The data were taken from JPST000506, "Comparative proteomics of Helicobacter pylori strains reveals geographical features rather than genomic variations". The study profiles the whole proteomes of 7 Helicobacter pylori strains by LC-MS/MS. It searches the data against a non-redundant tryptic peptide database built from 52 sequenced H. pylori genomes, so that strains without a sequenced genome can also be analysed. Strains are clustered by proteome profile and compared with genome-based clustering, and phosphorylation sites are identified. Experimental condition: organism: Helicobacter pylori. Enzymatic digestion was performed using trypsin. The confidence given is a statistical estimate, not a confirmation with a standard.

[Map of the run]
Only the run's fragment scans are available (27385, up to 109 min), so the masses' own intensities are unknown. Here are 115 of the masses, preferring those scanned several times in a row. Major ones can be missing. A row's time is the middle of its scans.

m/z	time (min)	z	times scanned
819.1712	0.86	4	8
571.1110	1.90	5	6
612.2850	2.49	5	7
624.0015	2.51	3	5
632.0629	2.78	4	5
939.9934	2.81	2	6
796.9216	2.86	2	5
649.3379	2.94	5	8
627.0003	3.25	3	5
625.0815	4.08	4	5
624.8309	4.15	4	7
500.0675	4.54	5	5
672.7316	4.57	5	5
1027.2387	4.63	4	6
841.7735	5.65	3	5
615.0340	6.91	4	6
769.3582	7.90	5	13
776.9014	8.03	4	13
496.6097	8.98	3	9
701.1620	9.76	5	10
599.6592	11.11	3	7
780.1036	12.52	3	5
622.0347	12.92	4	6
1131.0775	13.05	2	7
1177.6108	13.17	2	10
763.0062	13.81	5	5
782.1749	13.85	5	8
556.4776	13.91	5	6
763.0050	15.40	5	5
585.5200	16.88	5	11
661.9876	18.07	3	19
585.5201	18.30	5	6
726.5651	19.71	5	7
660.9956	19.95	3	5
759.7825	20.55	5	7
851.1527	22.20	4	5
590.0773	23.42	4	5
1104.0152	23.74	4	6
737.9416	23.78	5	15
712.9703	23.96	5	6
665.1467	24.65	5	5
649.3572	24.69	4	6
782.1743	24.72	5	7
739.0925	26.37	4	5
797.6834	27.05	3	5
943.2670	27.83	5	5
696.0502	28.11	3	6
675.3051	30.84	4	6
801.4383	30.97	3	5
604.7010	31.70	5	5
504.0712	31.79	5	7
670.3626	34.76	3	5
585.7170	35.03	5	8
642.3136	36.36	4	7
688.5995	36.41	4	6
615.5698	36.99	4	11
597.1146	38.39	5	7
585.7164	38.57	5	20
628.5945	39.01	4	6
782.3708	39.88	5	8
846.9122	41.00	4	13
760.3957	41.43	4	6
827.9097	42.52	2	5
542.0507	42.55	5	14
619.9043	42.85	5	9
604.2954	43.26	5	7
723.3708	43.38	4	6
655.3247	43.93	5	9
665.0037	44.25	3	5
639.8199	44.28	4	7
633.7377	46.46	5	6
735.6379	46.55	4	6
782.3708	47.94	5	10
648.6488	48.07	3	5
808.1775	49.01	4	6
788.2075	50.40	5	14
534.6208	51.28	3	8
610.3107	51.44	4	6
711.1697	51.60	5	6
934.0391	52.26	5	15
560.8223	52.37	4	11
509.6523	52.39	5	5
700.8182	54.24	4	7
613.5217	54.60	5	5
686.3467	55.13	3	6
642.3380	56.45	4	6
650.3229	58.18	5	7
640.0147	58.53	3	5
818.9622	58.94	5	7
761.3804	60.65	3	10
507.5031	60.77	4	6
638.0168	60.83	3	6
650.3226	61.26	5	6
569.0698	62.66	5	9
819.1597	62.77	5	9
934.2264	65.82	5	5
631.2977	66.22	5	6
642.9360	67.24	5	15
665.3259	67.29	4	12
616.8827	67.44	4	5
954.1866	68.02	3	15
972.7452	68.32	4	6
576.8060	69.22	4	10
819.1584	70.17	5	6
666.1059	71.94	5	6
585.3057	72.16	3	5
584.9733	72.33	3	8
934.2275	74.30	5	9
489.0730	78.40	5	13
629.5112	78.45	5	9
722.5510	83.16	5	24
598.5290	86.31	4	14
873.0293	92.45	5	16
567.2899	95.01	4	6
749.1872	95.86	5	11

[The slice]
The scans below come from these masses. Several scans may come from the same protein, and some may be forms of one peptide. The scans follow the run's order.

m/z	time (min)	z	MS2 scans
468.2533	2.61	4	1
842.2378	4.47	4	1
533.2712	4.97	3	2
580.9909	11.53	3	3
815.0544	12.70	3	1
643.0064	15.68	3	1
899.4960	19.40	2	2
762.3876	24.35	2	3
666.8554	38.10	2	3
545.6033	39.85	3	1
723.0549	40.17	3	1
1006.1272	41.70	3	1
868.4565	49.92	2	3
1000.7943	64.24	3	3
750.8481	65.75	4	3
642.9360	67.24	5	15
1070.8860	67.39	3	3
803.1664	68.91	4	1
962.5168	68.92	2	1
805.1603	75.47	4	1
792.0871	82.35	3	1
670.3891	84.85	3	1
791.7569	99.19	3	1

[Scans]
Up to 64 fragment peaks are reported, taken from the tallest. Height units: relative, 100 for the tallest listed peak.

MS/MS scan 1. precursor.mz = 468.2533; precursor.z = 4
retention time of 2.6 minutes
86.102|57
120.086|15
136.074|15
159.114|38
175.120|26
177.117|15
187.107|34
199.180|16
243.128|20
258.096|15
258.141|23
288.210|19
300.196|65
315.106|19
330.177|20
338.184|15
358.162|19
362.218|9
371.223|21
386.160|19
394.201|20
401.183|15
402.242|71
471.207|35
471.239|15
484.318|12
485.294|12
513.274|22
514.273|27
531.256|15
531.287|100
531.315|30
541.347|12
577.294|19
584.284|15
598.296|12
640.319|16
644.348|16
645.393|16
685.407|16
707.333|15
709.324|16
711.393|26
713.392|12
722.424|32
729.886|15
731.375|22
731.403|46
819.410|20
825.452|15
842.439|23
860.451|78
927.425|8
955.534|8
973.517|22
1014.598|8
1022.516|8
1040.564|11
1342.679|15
Ions assigned: 159.114 -> a2+, 175.120 -> y1+, 187.107 -> b2+, 300.196 -> b3+, 402.242 -> y3+, 484.318 -> b5+, 513.274 -> y4-H2O+, 531.287 -> y4+, 713.392 -> y6-H2O+, 731.403 -> y6+, 842.439 -> y7-H2O+, 860.451 -> y7+, 955.534 -> y8-H2O+, 973.517 -> y8+
Suggested sequence: SVLIAGPC(+57.02)VIESLENLR (confidence 0.99)
Protein: 2-dehydro-3-deoxyphosphooctonate aldolase (kdsA, P56060)

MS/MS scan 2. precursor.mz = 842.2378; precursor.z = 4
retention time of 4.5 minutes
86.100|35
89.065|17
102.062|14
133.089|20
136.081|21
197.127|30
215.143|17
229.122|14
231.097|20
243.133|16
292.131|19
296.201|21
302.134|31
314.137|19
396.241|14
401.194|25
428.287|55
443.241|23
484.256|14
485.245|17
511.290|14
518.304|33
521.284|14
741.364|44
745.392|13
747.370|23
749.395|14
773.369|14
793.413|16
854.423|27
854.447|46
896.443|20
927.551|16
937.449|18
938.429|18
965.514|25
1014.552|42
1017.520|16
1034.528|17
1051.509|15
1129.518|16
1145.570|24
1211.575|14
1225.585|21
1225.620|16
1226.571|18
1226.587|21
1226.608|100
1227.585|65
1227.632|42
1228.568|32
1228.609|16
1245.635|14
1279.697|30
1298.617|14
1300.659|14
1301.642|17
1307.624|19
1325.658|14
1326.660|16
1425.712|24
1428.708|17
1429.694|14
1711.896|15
Ions assigned: nothing assigned
Suggested sequence: unknown
A peptide near this m/z would explain some peaks: HLAQAGYIYQVGSGIYNFLPLAK, 3+, precursor 841.77. Ions: 428.287 -> y4+, 521.284 -> b5+, 741.364 -> b7+, 854.447 -> b8+, 1017.520 -> b9+, 1145.570 -> b10+, 1279.697 -> y12+

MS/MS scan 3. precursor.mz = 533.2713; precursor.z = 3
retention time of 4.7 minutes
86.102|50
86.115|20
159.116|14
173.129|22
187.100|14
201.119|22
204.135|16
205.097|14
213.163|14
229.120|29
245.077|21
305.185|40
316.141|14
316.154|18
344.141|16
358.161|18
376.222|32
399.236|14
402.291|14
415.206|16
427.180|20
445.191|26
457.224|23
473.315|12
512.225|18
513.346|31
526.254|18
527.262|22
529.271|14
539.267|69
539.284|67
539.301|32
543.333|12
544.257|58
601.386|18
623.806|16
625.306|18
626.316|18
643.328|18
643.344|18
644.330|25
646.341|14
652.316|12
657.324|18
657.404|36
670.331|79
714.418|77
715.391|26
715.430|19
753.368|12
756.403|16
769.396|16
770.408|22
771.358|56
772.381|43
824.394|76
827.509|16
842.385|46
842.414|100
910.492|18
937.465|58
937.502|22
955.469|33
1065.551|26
Ions assigned: 204.135 -> y2+, 305.185 -> y3+, 358.161 -> int. LDE, 376.222 -> y4+, 445.191 -> int. SLDE, 526.254 -> b5-H2O+, 539.284 -> y5+, 544.257 -> b5+, 643.328 -> b6+, 652.316 -> y6-H2O+, 670.331 -> y6+, 753.368 -> y7-H2O+, 756.403 -> b7+, 771.358 -> y7+, 824.394 -> y8-H2O+, 842.414 -> y8+, 910.492 -> b9-H2O+, 937.465 -> y9-H2O+
Suggested sequence: VSLDEVIATMYATGK (confidence 0.99)
Protein: L-serine dehydratase (sdaA, P56072)

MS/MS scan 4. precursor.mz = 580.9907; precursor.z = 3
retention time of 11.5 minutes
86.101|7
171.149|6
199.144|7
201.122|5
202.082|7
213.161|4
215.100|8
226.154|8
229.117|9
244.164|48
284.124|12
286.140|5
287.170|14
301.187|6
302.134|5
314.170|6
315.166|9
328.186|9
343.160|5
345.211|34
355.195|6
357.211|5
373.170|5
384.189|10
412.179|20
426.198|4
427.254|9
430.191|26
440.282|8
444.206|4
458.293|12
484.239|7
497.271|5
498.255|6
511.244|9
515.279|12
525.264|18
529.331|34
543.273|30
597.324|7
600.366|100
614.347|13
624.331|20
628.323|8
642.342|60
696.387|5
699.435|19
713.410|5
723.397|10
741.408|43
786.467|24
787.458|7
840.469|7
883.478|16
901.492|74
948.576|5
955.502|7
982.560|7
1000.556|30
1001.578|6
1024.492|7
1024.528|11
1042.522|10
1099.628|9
Ions assigned: 171.149 -> int. VV-CO, 199.144 -> int. VV, 201.122 -> int. ID-CO, 202.082 -> b3+, 215.100 -> int. VD, 226.154 -> y2-H2O+, 229.117 -> int. ID, 244.164 -> y2+, 284.124 -> int. VDS-H2O, 286.140 -> int. GID, 287.170 -> a4+, 302.134 -> int. VDS, 314.170 -> int. VVD, 315.166 -> b4+, 328.186 -> y3-NH3+, 343.160 -> int. GGID, 345.211 -> y3+, 357.211 -> int. AALT, 373.170 -> int. DSVA, 412.179 -> b5-H2O+, 427.254 -> int. DLVV, 430.191 -> b5+, 440.282 -> y4-H2O+, 458.293 -> y4+, 515.279 -> a6+, 525.264 -> b6-H2O+, 529.331 -> y5+, 543.273 -> b6+, 600.366 -> y6+, 614.347 -> a7+, 624.331 -> b7-H2O+, 642.342 -> b7+, 699.435 -> y7+, 713.410 -> a8+, 723.397 -> b8-H2O+, 741.408 -> b8+, 786.467 -> y8+, 840.469 -> b9+, 883.478 -> y9-H2O+, 901.492 -> y9+, 955.502 -> b10+, 982.560 -> y10-H2O+, 1000.556 -> y10+, 1024.528 -> b11-H2O+, 1042.522 -> b11+, 1099.628 -> y11+
Suggested sequence: SGGIDLVVVDSVAALTPK (confidence 0.99)
Protein: Protein RecA (recA, P42445)

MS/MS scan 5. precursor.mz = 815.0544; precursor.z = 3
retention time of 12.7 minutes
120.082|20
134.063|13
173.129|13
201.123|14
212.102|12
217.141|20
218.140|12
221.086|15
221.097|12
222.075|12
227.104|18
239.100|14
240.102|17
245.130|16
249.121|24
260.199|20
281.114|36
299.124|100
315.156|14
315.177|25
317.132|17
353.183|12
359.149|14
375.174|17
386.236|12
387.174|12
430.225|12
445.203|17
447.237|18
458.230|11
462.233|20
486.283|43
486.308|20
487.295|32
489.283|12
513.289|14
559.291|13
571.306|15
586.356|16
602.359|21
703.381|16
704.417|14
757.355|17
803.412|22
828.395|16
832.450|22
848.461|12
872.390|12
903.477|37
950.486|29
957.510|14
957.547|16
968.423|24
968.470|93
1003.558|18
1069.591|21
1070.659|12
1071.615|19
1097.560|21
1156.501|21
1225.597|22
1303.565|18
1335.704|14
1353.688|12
Ions assigned: 120.082 -> imm(F), 359.149 -> b3+, 430.225 -> a4+, 447.237 -> y4+, 458.230 -> b4+, 571.306 -> b5+, 757.355 -> y6+, 828.395 -> b7+, 968.470 -> y8+, 1156.501 -> y10+, 1303.565 -> y11+
Suggested sequence: TEQVLEQIAQFGMPNYFGSQR (confidence 0.90)
Protein: a variant or close relative of tRNA pseudouridine synthase D (truD, P55985)

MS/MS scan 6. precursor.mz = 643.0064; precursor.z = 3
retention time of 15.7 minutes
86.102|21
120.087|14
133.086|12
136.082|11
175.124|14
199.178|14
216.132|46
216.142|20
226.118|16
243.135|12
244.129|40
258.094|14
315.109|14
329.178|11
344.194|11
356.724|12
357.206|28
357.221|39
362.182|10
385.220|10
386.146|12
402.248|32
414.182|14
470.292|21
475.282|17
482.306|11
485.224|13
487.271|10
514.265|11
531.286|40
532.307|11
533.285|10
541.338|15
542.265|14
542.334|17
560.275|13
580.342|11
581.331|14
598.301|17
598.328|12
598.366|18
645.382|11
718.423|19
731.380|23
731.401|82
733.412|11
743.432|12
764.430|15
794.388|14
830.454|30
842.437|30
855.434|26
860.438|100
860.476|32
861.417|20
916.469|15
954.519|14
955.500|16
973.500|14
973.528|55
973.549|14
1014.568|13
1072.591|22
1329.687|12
Compared with scan 1, the neutral mass is about 57.01 Da heavier. Recurring here: scan 1's y3+, y4+, y6+, y7+ and y8+. Moved by the same mass: scan 1's b5+ to 541.338.
Ions assigned: 216.132 -> a2+, 226.118 -> b2-H2O+, 243.135 -> int. IE, 244.129 -> b2+, 315.109 -> int. GPC(+57.02), 357.206 -> y6-H2O++, 385.220 -> y3-NH3+, 386.146 -> int. AGPC(+57.02), 402.248 -> y3+, 414.182 -> int. GPC(+57.02)V, 470.292 -> b4+, 487.271 -> y8++, 514.265 -> y4-NH3+, 531.286 -> y4+, 541.338 -> b5+, 580.342 -> b6-H2O+, 598.366 -> b6+, 731.401 -> y6+, 842.437 -> y7-H2O+, 855.434 -> b8+, 860.438 -> y7+, 954.519 -> b9+, 973.528 -> y8+, 1072.591 -> y9+, 1329.687 -> y11+
Suggested sequence: (+57.02)-SVLIAGPC(+57.02)VIESLENLR (confidence 0.70)
Protein: 2-dehydro-3-deoxyphosphooctonate aldolase (kdsA, P56060), if the peptide is right

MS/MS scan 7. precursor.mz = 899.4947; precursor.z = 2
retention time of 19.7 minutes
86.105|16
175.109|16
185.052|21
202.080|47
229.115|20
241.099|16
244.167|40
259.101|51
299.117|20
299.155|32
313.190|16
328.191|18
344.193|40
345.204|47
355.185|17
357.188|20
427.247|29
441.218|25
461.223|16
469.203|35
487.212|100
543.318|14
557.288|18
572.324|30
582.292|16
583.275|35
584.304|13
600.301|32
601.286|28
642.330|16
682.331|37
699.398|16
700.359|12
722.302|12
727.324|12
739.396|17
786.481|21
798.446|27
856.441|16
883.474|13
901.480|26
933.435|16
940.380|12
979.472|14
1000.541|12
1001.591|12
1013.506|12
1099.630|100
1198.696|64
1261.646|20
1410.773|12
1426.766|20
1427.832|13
Ions assigned: 202.080 -> b2+, 229.115 -> int. ID, 244.167 -> y2+, 259.101 -> b3+, 328.191 -> y3-NH3+, 469.203 -> b5-H2O+, 487.212 -> b5+, 582.292 -> b6-H2O+, 600.301 -> b6+, 786.481 -> y8+, 798.446 -> b8+, 883.474 -> y9-H2O+, 901.480 -> y9+, 1099.630 -> y11+, 1198.696 -> y12+
Suggested sequence: (+57.02)-SGGIDLVVVDSVAALTPK (confidence 0.30)
Protein: Protein RecA (recA, P42445), if the peptide is right

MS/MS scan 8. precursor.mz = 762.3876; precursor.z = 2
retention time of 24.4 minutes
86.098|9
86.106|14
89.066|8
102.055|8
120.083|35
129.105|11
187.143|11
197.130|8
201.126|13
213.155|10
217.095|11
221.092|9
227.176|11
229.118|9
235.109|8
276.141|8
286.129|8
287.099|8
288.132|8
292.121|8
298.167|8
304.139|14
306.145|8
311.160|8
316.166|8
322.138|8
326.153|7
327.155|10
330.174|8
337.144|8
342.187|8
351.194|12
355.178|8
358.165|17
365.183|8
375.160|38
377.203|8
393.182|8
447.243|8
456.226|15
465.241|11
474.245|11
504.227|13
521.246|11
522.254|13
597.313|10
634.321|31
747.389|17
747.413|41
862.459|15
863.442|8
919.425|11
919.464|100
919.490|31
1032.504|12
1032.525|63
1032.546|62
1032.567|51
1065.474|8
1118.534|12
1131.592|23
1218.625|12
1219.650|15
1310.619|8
Ions assigned: 86.098 -> imm(L/I), 120.083 -> imm(F), 288.132 -> b3-H2O+, 306.145 -> b3+, 322.138 -> int. SFS, 365.183 -> a4+, 375.160 -> b4-H2O+, 377.203 -> y3+, 393.182 -> b4+, 504.227 -> y5-NH3+, 521.246 -> y5+, 747.413 -> y7+, 862.459 -> y8+, 919.464 -> y9+, 1032.546 -> y10+, 1218.625 -> b13+
Suggested sequence: ASFSVLGDILGSAMR (confidence 0.99)
Protein: Alpha-2-macroglobulin (A2M, Q7SIH1, Bos taurus), a common contaminant

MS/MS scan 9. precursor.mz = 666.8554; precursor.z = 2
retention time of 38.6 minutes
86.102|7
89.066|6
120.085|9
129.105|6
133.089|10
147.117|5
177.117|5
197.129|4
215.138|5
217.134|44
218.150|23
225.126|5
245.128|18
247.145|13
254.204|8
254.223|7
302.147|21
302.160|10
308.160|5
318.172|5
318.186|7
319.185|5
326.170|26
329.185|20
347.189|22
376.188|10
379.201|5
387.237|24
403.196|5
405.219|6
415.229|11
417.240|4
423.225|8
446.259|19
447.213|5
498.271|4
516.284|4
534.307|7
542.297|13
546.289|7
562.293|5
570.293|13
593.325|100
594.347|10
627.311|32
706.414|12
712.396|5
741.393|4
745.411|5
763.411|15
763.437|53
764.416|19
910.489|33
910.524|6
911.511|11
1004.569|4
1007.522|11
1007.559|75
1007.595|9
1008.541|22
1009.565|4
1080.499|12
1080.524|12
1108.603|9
Ions assigned: 197.129 -> a2+, 215.138 -> int. IT, 217.134 -> int. PF-CO, 218.150 -> y2+, 225.126 -> b2+, 245.128 -> int. PF, 247.145 -> int. FV, 302.147 -> int. PFG, 308.160 -> b3-H2O+, 326.170 -> b3+, 329.185 -> y3-H2O+, 347.189 -> y3+, 376.188 -> int. FVE, 403.196 -> int. TPFG, 405.219 -> b4-H2O+, 423.225 -> b4+, 446.259 -> y4+, 542.297 -> a5+, 546.289 -> y10-NH3++, 570.293 -> b5+, 593.325 -> y5+, 627.311 -> b6+, 706.414 -> y6+, 745.411 -> y7-H2O+, 763.437 -> y7+, 910.489 -> y8+, 1007.559 -> y9+, 1108.603 -> y10+
Suggested sequence: (-17.03)-QITPFGIFVEAK (confidence 0.99)
Protein: Small ribosomal subunit protein bS1 (rpsA, P56008)

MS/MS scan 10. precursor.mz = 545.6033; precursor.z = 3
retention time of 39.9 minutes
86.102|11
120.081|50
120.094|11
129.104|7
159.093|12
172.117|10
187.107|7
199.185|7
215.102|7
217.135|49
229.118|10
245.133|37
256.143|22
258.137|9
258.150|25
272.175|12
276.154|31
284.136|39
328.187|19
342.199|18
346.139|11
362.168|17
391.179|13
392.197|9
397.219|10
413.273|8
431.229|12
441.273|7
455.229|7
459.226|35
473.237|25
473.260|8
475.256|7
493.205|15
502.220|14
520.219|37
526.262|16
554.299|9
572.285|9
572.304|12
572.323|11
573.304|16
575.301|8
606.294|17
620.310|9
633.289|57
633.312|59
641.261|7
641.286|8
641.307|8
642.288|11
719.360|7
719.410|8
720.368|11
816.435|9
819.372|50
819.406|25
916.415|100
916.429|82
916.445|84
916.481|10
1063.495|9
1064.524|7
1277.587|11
Ions assigned: 120.081 -> imm(F), 159.093 -> imm(W), 217.135 -> a2+, 245.133 -> b2+, 276.154 -> y2+, 342.199 -> int. LID, 362.168 -> int. DVF, 391.179 -> y3+, 397.219 -> int. PWI, 455.229 -> b4-H2O+, 473.237 -> b4+, 502.220 -> y4-H2O+, 520.219 -> y4+, 526.262 -> int. PWIE, 554.299 -> b5-H2O+, 572.304 -> b5+, 633.312 -> y5+, 641.286 -> int. PWIED, 719.360 -> b6+, 816.435 -> b7+, 819.372 -> y6+, 916.445 -> y7+, 1063.495 -> y8+, 1277.587 -> y10+
Suggested sequence: MLIDVFPWIEDEK (confidence 0.99)
Protein: Chemotaxis protein CheV1 (cheV1, O24864)

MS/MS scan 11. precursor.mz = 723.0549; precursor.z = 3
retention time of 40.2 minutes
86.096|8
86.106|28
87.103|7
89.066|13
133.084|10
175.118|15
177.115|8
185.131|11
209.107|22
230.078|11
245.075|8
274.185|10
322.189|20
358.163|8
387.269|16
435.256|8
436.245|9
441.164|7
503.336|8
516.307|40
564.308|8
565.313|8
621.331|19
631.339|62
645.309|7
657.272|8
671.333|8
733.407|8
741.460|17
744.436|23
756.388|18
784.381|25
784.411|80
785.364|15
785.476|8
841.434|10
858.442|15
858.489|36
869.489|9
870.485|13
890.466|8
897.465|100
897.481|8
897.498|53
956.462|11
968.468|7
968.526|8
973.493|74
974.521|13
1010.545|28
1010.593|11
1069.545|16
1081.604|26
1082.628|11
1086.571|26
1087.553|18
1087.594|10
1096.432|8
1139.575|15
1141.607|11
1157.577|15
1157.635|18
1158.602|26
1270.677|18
Ions assigned: 86.096 -> imm(L/I), 175.118 -> y1+, 230.078 -> int. DN, 245.075 -> int. DE, 274.185 -> y2+, 322.189 -> b3+, 387.269 -> y3+, 516.307 -> y4+, 564.308 -> b5+, 621.331 -> b6+, 631.339 -> y5+, 744.436 -> y6+, 784.411 -> b7+, 841.434 -> y7-NH3+, 858.442 -> y15-NH3++, 869.489 -> a8+, 897.481 -> b8+, 956.462 -> y8-NH3+, 973.493 -> y8+, 1069.545 -> y9-NH3+, 1081.604 -> b10+, 1086.571 -> y9+, 1157.635 -> y10+, 1270.677 -> y11+
Suggested sequence: AHILEGYLIALDNIDEIVR (confidence 0.99)
Protein: DNA gyrase subunit A (gyrA, A0A7K1P1S5)

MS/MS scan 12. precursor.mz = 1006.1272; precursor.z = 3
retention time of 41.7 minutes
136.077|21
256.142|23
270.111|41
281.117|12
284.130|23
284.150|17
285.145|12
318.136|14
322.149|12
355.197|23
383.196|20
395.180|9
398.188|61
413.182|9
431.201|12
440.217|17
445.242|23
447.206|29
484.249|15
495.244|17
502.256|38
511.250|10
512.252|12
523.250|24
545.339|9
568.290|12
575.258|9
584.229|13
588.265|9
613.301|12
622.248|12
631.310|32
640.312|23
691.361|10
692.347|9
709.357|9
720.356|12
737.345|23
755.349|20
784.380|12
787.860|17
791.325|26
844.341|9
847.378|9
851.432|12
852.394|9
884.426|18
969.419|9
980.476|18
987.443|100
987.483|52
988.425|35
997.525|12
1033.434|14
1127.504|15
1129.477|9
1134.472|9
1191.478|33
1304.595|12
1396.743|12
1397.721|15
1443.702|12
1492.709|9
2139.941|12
Ions assigned: 136.077 -> imm(Y), 413.182 -> int. EPW, 445.242 -> y5+, 484.249 -> y6-H2O+, 502.256 -> y6+, 613.301 -> y7-H2O+, 631.310 -> y7+, 640.312 -> b5-H2O+, 791.325 -> y8+, 851.432 -> b7-NH3+, 980.476 -> b8-NH3+, 987.443 -> y10+, 997.525 -> b8+, 1127.504 -> y12-CH4SO+, 1134.472 -> y11+, 1304.595 -> y13+, 1443.702 -> b11+
Suggested sequence: LFPWNPIEPWYPGDLGM(+15.99)PVC(+57.02)EGPGGSK (confidence 0.90)
Protein: Formamidase (amiF, O25836)

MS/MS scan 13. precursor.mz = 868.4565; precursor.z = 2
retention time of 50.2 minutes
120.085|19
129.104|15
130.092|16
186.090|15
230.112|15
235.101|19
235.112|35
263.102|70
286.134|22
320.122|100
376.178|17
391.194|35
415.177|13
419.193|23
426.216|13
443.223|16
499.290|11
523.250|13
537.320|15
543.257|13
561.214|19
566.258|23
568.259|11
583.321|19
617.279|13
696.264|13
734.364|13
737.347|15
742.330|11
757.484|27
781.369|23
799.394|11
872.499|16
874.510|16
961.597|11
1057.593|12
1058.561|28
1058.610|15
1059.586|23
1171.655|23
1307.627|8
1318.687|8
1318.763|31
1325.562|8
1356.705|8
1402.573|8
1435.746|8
Ions assigned: 129.104 -> y1-H2O+, 235.112 -> a2+, 263.102 -> b2+, 320.122 -> b3+, 391.194 -> a4+, 419.193 -> b4+, 566.258 -> b5+, 757.484 -> y7+, 872.499 -> y8+, 1057.593 -> y10+
Suggested sequence: DFGVFINADGIDVLIK (confidence 0.90)
Protein: Small ribosomal subunit protein bS1 (rpsA, P56008)

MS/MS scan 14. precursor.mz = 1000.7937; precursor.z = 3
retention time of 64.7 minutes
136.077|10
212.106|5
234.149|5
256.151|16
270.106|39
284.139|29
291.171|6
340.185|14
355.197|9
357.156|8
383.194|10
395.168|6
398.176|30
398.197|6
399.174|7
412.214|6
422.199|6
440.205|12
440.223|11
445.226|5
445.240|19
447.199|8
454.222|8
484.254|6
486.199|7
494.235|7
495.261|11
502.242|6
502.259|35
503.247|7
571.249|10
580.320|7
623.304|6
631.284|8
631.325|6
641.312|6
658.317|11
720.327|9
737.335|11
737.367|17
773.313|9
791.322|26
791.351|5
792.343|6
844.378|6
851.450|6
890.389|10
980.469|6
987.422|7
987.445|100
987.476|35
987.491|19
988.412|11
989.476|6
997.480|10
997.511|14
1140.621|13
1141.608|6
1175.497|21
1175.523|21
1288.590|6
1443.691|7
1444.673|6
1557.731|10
Compared with scan 12, this peptide measures about 16.00 Da lighter. Recurring here: that scan's b8+, b11+, y5+, y6+, y8+ and y10+. Shifted by that mass: that scan's y13+ to 1288.590.
Ions assigned: 136.077 -> imm(Y), 234.149 -> y2+, 270.106 -> int. PGD, 284.139 -> int. PW, 291.171 -> y3+, 340.185 -> int. PIE, 357.156 -> int. PVC(+57.02), 383.194 -> int. PGDL, 445.240 -> y5+, 447.199 -> int. PWY, 484.254 -> y6-H2O+, 486.199 -> int. PVC(+57.02)E, 494.235 -> y10++, 502.259 -> y6+, 571.249 -> int. PGDLGM, 641.312 -> b5-NH3+, 737.367 -> b6-H2O+, 773.313 -> y8-H2O+, 791.322 -> y8+, 851.450 -> b7-NH3+, 890.389 -> y9+, 980.469 -> b8-NH3+, 987.445 -> y10+, 997.511 -> b8+, 1175.523 -> y12+, 1288.590 -> y13+, 1443.691 -> b11+, 1557.731 -> y16+
Suggested sequence: LFPWNPIEPWYPGDLGMPVC(+57.02)EGPGGSK (confidence 0.90)
Protein: Formamidase (amiF, O25836)

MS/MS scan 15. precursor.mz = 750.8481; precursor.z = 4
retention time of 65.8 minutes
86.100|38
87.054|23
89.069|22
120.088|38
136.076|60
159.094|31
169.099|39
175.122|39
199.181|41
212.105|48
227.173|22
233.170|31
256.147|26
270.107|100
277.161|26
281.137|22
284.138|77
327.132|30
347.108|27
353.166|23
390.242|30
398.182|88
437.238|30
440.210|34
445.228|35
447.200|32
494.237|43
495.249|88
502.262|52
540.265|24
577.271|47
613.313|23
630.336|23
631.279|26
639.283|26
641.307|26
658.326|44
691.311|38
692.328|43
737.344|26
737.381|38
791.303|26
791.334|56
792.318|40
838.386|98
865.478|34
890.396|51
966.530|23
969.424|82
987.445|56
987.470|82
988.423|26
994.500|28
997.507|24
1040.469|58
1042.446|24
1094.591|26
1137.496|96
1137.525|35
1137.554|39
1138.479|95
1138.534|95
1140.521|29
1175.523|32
Same neutral mass as scan 14, at another charge. The peaks in common include that scan's b8+, y6+, y8+, y9+, y10+, y10++ and y12+.
Ions assigned: 87.054 -> imm(N), 136.076 -> imm(Y), 159.094 -> imm(W), 494.237 -> y10++, 502.262 -> y6+, 630.336 -> a5+, 641.307 -> b5-NH3+, 658.326 -> b5+, 737.381 -> b6-H2O+, 791.334 -> y8+, 890.396 -> y9+, 987.445 -> y10+, 997.507 -> b8+, 1175.523 -> y12+
Suggested sequence: LFPWNPIEPWYPGDLGMPVC(+57.02)EGPGGSK (confidence 0.90)
Protein: Formamidase (amiF, O25836)

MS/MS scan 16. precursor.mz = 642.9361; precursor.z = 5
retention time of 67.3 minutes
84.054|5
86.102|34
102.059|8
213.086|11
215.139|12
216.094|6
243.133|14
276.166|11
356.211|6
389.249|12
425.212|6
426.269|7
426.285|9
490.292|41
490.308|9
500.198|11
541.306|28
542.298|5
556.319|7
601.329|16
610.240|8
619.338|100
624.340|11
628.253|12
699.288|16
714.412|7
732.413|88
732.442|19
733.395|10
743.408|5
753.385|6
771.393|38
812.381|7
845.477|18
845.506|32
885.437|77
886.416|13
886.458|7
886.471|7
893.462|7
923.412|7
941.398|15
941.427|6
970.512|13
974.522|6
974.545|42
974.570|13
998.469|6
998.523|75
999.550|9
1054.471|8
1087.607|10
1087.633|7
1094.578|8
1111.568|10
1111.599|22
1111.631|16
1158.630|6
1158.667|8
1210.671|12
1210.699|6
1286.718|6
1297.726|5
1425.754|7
Ions assigned: 213.086 -> int. PD, 215.139 -> int. TI, 243.133 -> int. LE, 276.166 -> y2+, 389.249 -> y3+, 426.285 -> b4+, 490.292 -> y4+, 500.198 -> int. PDTGE, 541.306 -> b5+, 601.329 -> y5-H2O+, 619.338 -> y5+, 624.340 -> b6-H2O+, 628.253 -> int. PDTGEQ, 714.412 -> y6-H2O+, 732.413 -> y6+, 753.385 -> b7-H2O+, 771.393 -> b7+, 845.506 -> y7+, 885.437 -> b8+, 893.462 -> y16++, 974.545 -> y8+, 998.523 -> b9+, 1087.633 -> y9+, 1094.578 -> b10-NH3+, 1111.599 -> b10+, 1158.667 -> y10+, 1210.671 -> b11+, 1286.718 -> y11+, 1297.726 -> b12+, 1425.754 -> b13+
Suggested sequence: RLGVDTENLLVSQPDTGEQALEILETITR (confidence 0.99)
Protein: Protein RecA (recA, P42445)

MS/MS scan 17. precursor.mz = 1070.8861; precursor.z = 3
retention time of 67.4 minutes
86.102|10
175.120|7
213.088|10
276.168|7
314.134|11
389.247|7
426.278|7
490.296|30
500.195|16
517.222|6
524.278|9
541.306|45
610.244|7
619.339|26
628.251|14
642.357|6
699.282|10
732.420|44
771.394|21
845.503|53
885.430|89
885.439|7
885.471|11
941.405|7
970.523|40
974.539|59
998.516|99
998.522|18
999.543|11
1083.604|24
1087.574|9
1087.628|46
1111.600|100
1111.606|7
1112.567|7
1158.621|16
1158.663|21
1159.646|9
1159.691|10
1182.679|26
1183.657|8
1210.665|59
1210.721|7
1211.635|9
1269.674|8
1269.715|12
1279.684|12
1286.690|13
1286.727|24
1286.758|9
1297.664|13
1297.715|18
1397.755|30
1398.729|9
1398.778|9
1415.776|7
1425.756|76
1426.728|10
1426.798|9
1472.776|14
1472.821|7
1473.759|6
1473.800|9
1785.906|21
The same neutral mass as scan 16, at another charge and at about the same time. Shared peaks include scan 16's y4+, y5+, y6+, y7+, y8+, y9+, y10+ and y11+.
Ions assigned: 175.120 -> y1+, 213.088 -> int. PD, 276.168 -> y2+, 314.134 -> int. PDT, 389.247 -> y3+, 426.278 -> b4+, 490.296 -> y4+, 500.195 -> int. PDTGE, 524.278 -> b5-NH3+, 541.306 -> b5+, 619.339 -> y5+, 628.251 -> int. PDTGEQ, 642.357 -> b6+, 732.420 -> y6+, 771.394 -> b7+, 845.503 -> y7+, 885.439 -> b8+, 970.523 -> a9+, 974.539 -> y8+, 998.522 -> b9+, 1083.604 -> a10+, 1087.628 -> y9+, 1111.606 -> b10+, 1158.663 -> y10+, 1182.679 -> a11+, 1210.665 -> b11+, 1211.635 -> y22-H2O++, 1269.715 -> y11-NH3+, 1279.684 -> b12-H2O+, 1286.727 -> y11+, 1297.715 -> b12+, 1397.755 -> y12-H2O+, 1398.729 -> y12-NH3+, 1415.776 -> y12+, 1425.756 -> b13+, 1472.776 -> y13+, 1785.906 -> y16+
Suggested sequence: RLGVDTENLLVSQPDTGEQALEILETITR (confidence 0.99)
Protein: Protein RecA (recA, P42445)

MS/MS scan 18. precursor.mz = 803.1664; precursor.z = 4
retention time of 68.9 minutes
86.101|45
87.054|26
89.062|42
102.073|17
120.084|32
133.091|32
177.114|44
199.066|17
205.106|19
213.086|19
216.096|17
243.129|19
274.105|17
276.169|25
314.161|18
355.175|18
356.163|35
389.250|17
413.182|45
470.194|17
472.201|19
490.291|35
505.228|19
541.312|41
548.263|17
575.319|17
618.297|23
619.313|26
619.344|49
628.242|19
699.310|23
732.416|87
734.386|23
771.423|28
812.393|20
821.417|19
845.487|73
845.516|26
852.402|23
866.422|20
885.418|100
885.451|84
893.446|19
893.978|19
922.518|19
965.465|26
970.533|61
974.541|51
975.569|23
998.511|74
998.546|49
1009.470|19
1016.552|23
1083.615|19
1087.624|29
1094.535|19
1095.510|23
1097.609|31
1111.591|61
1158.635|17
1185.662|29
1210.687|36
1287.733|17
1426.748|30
Ions assigned: 87.054 -> imm(N), 276.169 -> y2+, 389.250 -> y3+, 490.291 -> y4+, 541.312 -> b5+, 619.344 -> y5+, 732.416 -> y6+, 845.516 -> y7+, 974.541 -> y8+, 1087.624 -> y9+
Suggested sequence: RLGVDTQNLLVSQPDTGEQALEILETITR (confidence 0.90)
Protein: a variant or close relative of Protein RecA (recA, P42445)

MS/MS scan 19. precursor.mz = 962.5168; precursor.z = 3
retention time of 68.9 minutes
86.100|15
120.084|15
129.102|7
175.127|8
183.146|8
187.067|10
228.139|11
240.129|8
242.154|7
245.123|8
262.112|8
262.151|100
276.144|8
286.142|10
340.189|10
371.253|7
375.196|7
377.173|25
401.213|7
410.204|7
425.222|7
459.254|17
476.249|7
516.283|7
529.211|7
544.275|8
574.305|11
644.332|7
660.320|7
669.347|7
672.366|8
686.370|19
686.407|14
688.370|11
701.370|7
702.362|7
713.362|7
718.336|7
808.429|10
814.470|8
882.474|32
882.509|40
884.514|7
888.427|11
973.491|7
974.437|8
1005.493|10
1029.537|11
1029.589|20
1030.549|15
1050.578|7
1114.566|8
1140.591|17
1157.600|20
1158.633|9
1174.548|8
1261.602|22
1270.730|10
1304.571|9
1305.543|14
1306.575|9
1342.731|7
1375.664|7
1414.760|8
Ions assigned: 120.084 -> imm(F), 245.123 -> y2-NH3+, 262.151 -> y2+, 340.189 -> int. PIE, 377.173 -> y3+, 476.249 -> y4+, 544.275 -> int. PIEGF, 669.347 -> y6-NH3+, 686.370 -> y6+, 808.429 -> b17++, 882.509 -> y8+, 1029.589 -> y9+, 1114.566 -> b12+, 1140.591 -> y10-NH3+, 1261.602 -> b13+, 1270.730 -> y11+, 1414.760 -> y27++
Suggested sequence: GSIGSMGKPIEGFLVAAIQFPVPIVN(+0.98)SR (confidence 0.90)
Protein: Formamidase (amiF, O25836)

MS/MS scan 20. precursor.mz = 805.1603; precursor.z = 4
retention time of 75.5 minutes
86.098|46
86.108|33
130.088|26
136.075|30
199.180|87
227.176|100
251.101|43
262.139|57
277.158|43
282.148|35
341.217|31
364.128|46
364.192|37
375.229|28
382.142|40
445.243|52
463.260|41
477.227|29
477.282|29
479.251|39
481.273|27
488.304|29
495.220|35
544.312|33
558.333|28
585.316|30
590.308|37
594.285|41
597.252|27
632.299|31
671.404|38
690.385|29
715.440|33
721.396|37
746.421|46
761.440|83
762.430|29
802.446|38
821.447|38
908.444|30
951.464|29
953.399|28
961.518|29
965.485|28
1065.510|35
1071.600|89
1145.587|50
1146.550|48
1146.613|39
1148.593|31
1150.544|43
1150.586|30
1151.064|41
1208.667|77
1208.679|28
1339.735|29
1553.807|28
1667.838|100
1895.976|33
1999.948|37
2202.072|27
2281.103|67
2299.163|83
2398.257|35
Ions assigned: 86.098 -> imm(L/I), 130.088 -> y1-NH3+, 136.075 -> imm(Y), 199.180 -> a2+, 227.176 -> b2+, 251.101 -> int. SY, 262.139 -> y2+, 341.217 -> int. LLN, 375.229 -> y3+, 382.142 -> int. MSY, 445.243 -> b4+, 488.304 -> y4+, 585.316 -> y5-NH3+, 590.308 -> b5-H2O+, 715.440 -> y6+, 721.396 -> b6+, 802.446 -> b7-H2O+, 1065.510 -> b19-NH3++, 1071.600 -> y10+, 1208.667 -> y11+, 1553.807 -> y14+, 1667.838 -> y15+, 2202.072 -> y20+, 2281.103 -> y21-H2O+, 2299.163 -> y21+
Suggested sequence: LLMSYLVVPTTANFNN(+0.98)VMHGGELLNLLDK (confidence 0.60); LLMSYLVVPTTANFN(+0.98)NVMHGGELLNLLDK (confidence 0.20); LLMSYLVVPTTAN(+0.98)FNNVMHGGELLNLLDK (confidence 0.05)
Same sequence; the site is what is uncertain.
Protein: Protein VdlD (vdlD, P0A0Q7)

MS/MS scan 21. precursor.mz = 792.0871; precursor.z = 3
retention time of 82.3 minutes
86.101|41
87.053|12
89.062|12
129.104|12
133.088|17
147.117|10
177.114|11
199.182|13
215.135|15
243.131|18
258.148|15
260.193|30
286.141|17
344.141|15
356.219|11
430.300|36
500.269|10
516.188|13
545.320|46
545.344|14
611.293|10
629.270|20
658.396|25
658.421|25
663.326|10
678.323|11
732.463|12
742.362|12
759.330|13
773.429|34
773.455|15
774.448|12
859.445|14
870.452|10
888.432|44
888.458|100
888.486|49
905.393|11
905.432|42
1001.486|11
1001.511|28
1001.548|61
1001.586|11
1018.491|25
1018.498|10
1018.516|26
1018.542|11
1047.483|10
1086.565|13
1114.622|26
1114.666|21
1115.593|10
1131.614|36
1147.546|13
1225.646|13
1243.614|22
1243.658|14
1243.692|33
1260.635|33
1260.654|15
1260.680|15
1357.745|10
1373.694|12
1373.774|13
Ions assigned: 177.114 -> b3-H2O++, 243.131 -> int. LE, 260.193 -> y2+, 344.141 -> int. IDD, 356.219 -> int. LLE, 430.300 -> y4+, 500.269 -> b4+, 545.320 -> y5+, 658.421 -> y6+, 663.326 -> b5+, 773.429 -> y7+, 870.452 -> y8-H2O+, 888.458 -> y8+, 905.432 -> b7+, 1001.486 -> b8-NH3+, 1001.511 -> b17++, 1001.548 -> y9+, 1018.516 -> b8+, 1114.622 -> y10+, 1131.614 -> b9+, 1225.646 -> y11-H2O+, 1243.614 -> b10-NH3+, 1243.692 -> y11+, 1260.654 -> b10+
Suggested sequence: IKEEYQNLLELIDDLS(+27.99)GILK (confidence 0.90)
Protein: a variant or close relative of DNA gyrase subunit A (gyrA, A0A7K1P1S5)

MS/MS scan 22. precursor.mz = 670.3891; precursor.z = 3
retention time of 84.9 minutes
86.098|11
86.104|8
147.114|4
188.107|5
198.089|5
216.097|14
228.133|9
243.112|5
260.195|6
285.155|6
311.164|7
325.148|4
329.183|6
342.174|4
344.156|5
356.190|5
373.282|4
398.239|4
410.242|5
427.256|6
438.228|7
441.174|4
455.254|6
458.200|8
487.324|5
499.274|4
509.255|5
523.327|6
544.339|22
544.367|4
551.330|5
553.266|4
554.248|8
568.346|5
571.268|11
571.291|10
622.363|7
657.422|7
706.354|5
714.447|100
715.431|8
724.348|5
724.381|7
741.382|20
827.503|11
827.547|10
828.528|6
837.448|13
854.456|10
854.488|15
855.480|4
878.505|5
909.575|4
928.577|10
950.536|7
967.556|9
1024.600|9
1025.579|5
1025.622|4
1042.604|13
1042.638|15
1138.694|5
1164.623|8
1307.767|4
Ions assigned: 86.098 -> imm(L/I), 147.114 -> y1+, 198.089 -> b2-H2O+, 216.097 -> b2+, 228.133 -> int. NI, 260.195 -> y2+, 285.155 -> int. LGN, 329.183 -> int. INT, 342.174 -> int. GLGN, 344.156 -> b3+, 356.190 -> int. QNI, 373.282 -> y3+, 398.239 -> int. NILG, 441.174 -> b4-NH3+, 458.200 -> b4+, 487.324 -> y4+, 544.339 -> y5+, 553.266 -> b5-H2O+, 554.248 -> b5-NH3+, 571.291 -> b5+, 657.422 -> y6+, 714.447 -> y7+, 724.348 -> b7-NH3+, 741.382 -> b7+, 827.547 -> y8+, 837.448 -> b8-NH3+, 854.488 -> b8+, 928.577 -> y9+, 950.536 -> b9-NH3+, 967.556 -> b9+, 1024.600 -> y10-H2O+, 1025.579 -> y10-NH3+, 1042.638 -> y10+, 1138.694 -> y11-NH3+, 1164.623 -> b11-H2O+
Suggested sequence: SQQNILGIINTIGLGNILK (confidence 0.99)
Protein: Transporter (HK440_03405, A0AAE7AT12)

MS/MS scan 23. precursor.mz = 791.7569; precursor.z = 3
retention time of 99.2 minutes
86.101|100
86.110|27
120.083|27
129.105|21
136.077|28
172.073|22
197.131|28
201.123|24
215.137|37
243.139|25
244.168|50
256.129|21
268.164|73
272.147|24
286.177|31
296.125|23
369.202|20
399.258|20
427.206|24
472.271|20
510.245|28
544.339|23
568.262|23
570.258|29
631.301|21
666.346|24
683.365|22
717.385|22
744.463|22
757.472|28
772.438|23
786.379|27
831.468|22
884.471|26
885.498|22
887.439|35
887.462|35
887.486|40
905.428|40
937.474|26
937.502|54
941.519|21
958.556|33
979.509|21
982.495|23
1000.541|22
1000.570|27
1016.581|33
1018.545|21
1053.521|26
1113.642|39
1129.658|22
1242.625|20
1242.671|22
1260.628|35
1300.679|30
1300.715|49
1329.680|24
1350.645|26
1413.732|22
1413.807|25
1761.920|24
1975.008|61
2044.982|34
Ions assigned: 136.077 -> imm(Y), 544.339 -> y5+, 772.438 -> y7+, 887.439 -> b7-H2O+, 887.486 -> y8+, 905.428 -> b7+, 937.502 -> y16++, 1000.570 -> y9+, 1113.642 -> y10+, 1242.625 -> b10-H2O+, 1242.671 -> y11+, 1260.628 -> b10+
Suggested sequence: IKEEYQNLLELIDDLNGILK (confidence 0.85)

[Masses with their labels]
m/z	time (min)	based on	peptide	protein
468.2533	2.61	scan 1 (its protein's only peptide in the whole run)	SVLIAGPC(+57.02)VIESLENLR	kdsA (rests on one peptide)
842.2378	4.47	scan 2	unlabelled	-
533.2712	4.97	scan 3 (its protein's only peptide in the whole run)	VSLDEVIATMYATGK	sdaA (rests on one peptide)
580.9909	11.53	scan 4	SGGIDLVVVDSVAALTPK	recA
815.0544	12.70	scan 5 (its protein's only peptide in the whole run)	TEQVLEQIAQFGMPNYFGSQR	a variant or close relative of truD (rests on one peptide)
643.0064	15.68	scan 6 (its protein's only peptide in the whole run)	(+57.02)-SVLIAGPC(+57.02)VIESLENLR (uncertain)	kdsA, if the peptide is right (rests on one peptide)
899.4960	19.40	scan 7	(+57.02)-SGGIDLVVVDSVAALTPK (only a guess)	recA, if the peptide is right
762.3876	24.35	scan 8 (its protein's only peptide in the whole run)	ASFSVLGDILGSAMR	A2M of Bos taurus, a contaminant (rests on one peptide)
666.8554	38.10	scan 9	(-17.03)-QITPFGIFVEAK	rpsA
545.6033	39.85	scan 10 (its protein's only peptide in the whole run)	MLIDVFPWIEDEK	cheV1 (rests on one peptide)
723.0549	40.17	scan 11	AHILEGYLIALDNIDEIVR	gyrA
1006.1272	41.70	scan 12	LFPWNPIEPWYPGDLGM(+15.99)PVC(+57.02)EGPGGSK	amiF
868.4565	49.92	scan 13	DFGVFINADGIDVLIK	rpsA
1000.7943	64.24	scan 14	LFPWNPIEPWYPGDLGMPVC(+57.02)EGPGGSK	amiF
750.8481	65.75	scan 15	LFPWNPIEPWYPGDLGMPVC(+57.02)EGPGGSK	amiF
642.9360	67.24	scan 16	RLGVDTENLLVSQPDTGEQALEILETITR	recA
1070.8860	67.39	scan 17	RLGVDTENLLVSQPDTGEQALEILETITR	recA
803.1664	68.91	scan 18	RLGVDTQNLLVSQPDTGEQALEILETITR	a variant or close relative of recA
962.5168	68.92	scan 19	GSIGSMGKPIEGFLVAAIQFPVPIVN(+0.98)SR	amiF
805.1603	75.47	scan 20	LLMSYLVVPTTANFNN(+0.98)VMHGGELLNLLDK (site uncertain)	vdlD
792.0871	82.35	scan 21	IKEEYQNLLELIDDLS(+27.99)GILK	a variant or close relative of gyrA
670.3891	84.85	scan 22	SQQNILGIINTIGLGNILK	Transporter (A0AAE7AT12)
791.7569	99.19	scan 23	IKEEYQNLLELIDDLNGILK	-

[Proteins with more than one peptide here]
- Scans 4, 16, 17 and 18: 3 peptides of Protein RecA (recA, P42445) or of its close relatives. Scan 7 may belong here too.
- Scans 9 and 13: 2 peptides of Small ribosomal subunit protein bS1 (rpsA, P56008). These scans cover residues 213-224 and 473-488 of its 556 residues.
- Scans 11 and 21: 2 peptides of DNA gyrase subunit A (gyrA, A0A7K1P1S5) or of its close relatives.
- Scans 12, 14, 15 and 19: 2 peptides of Formamidase (amiF, O25836). These scans cover residues 2-29 and 134-160 of its 334 residues.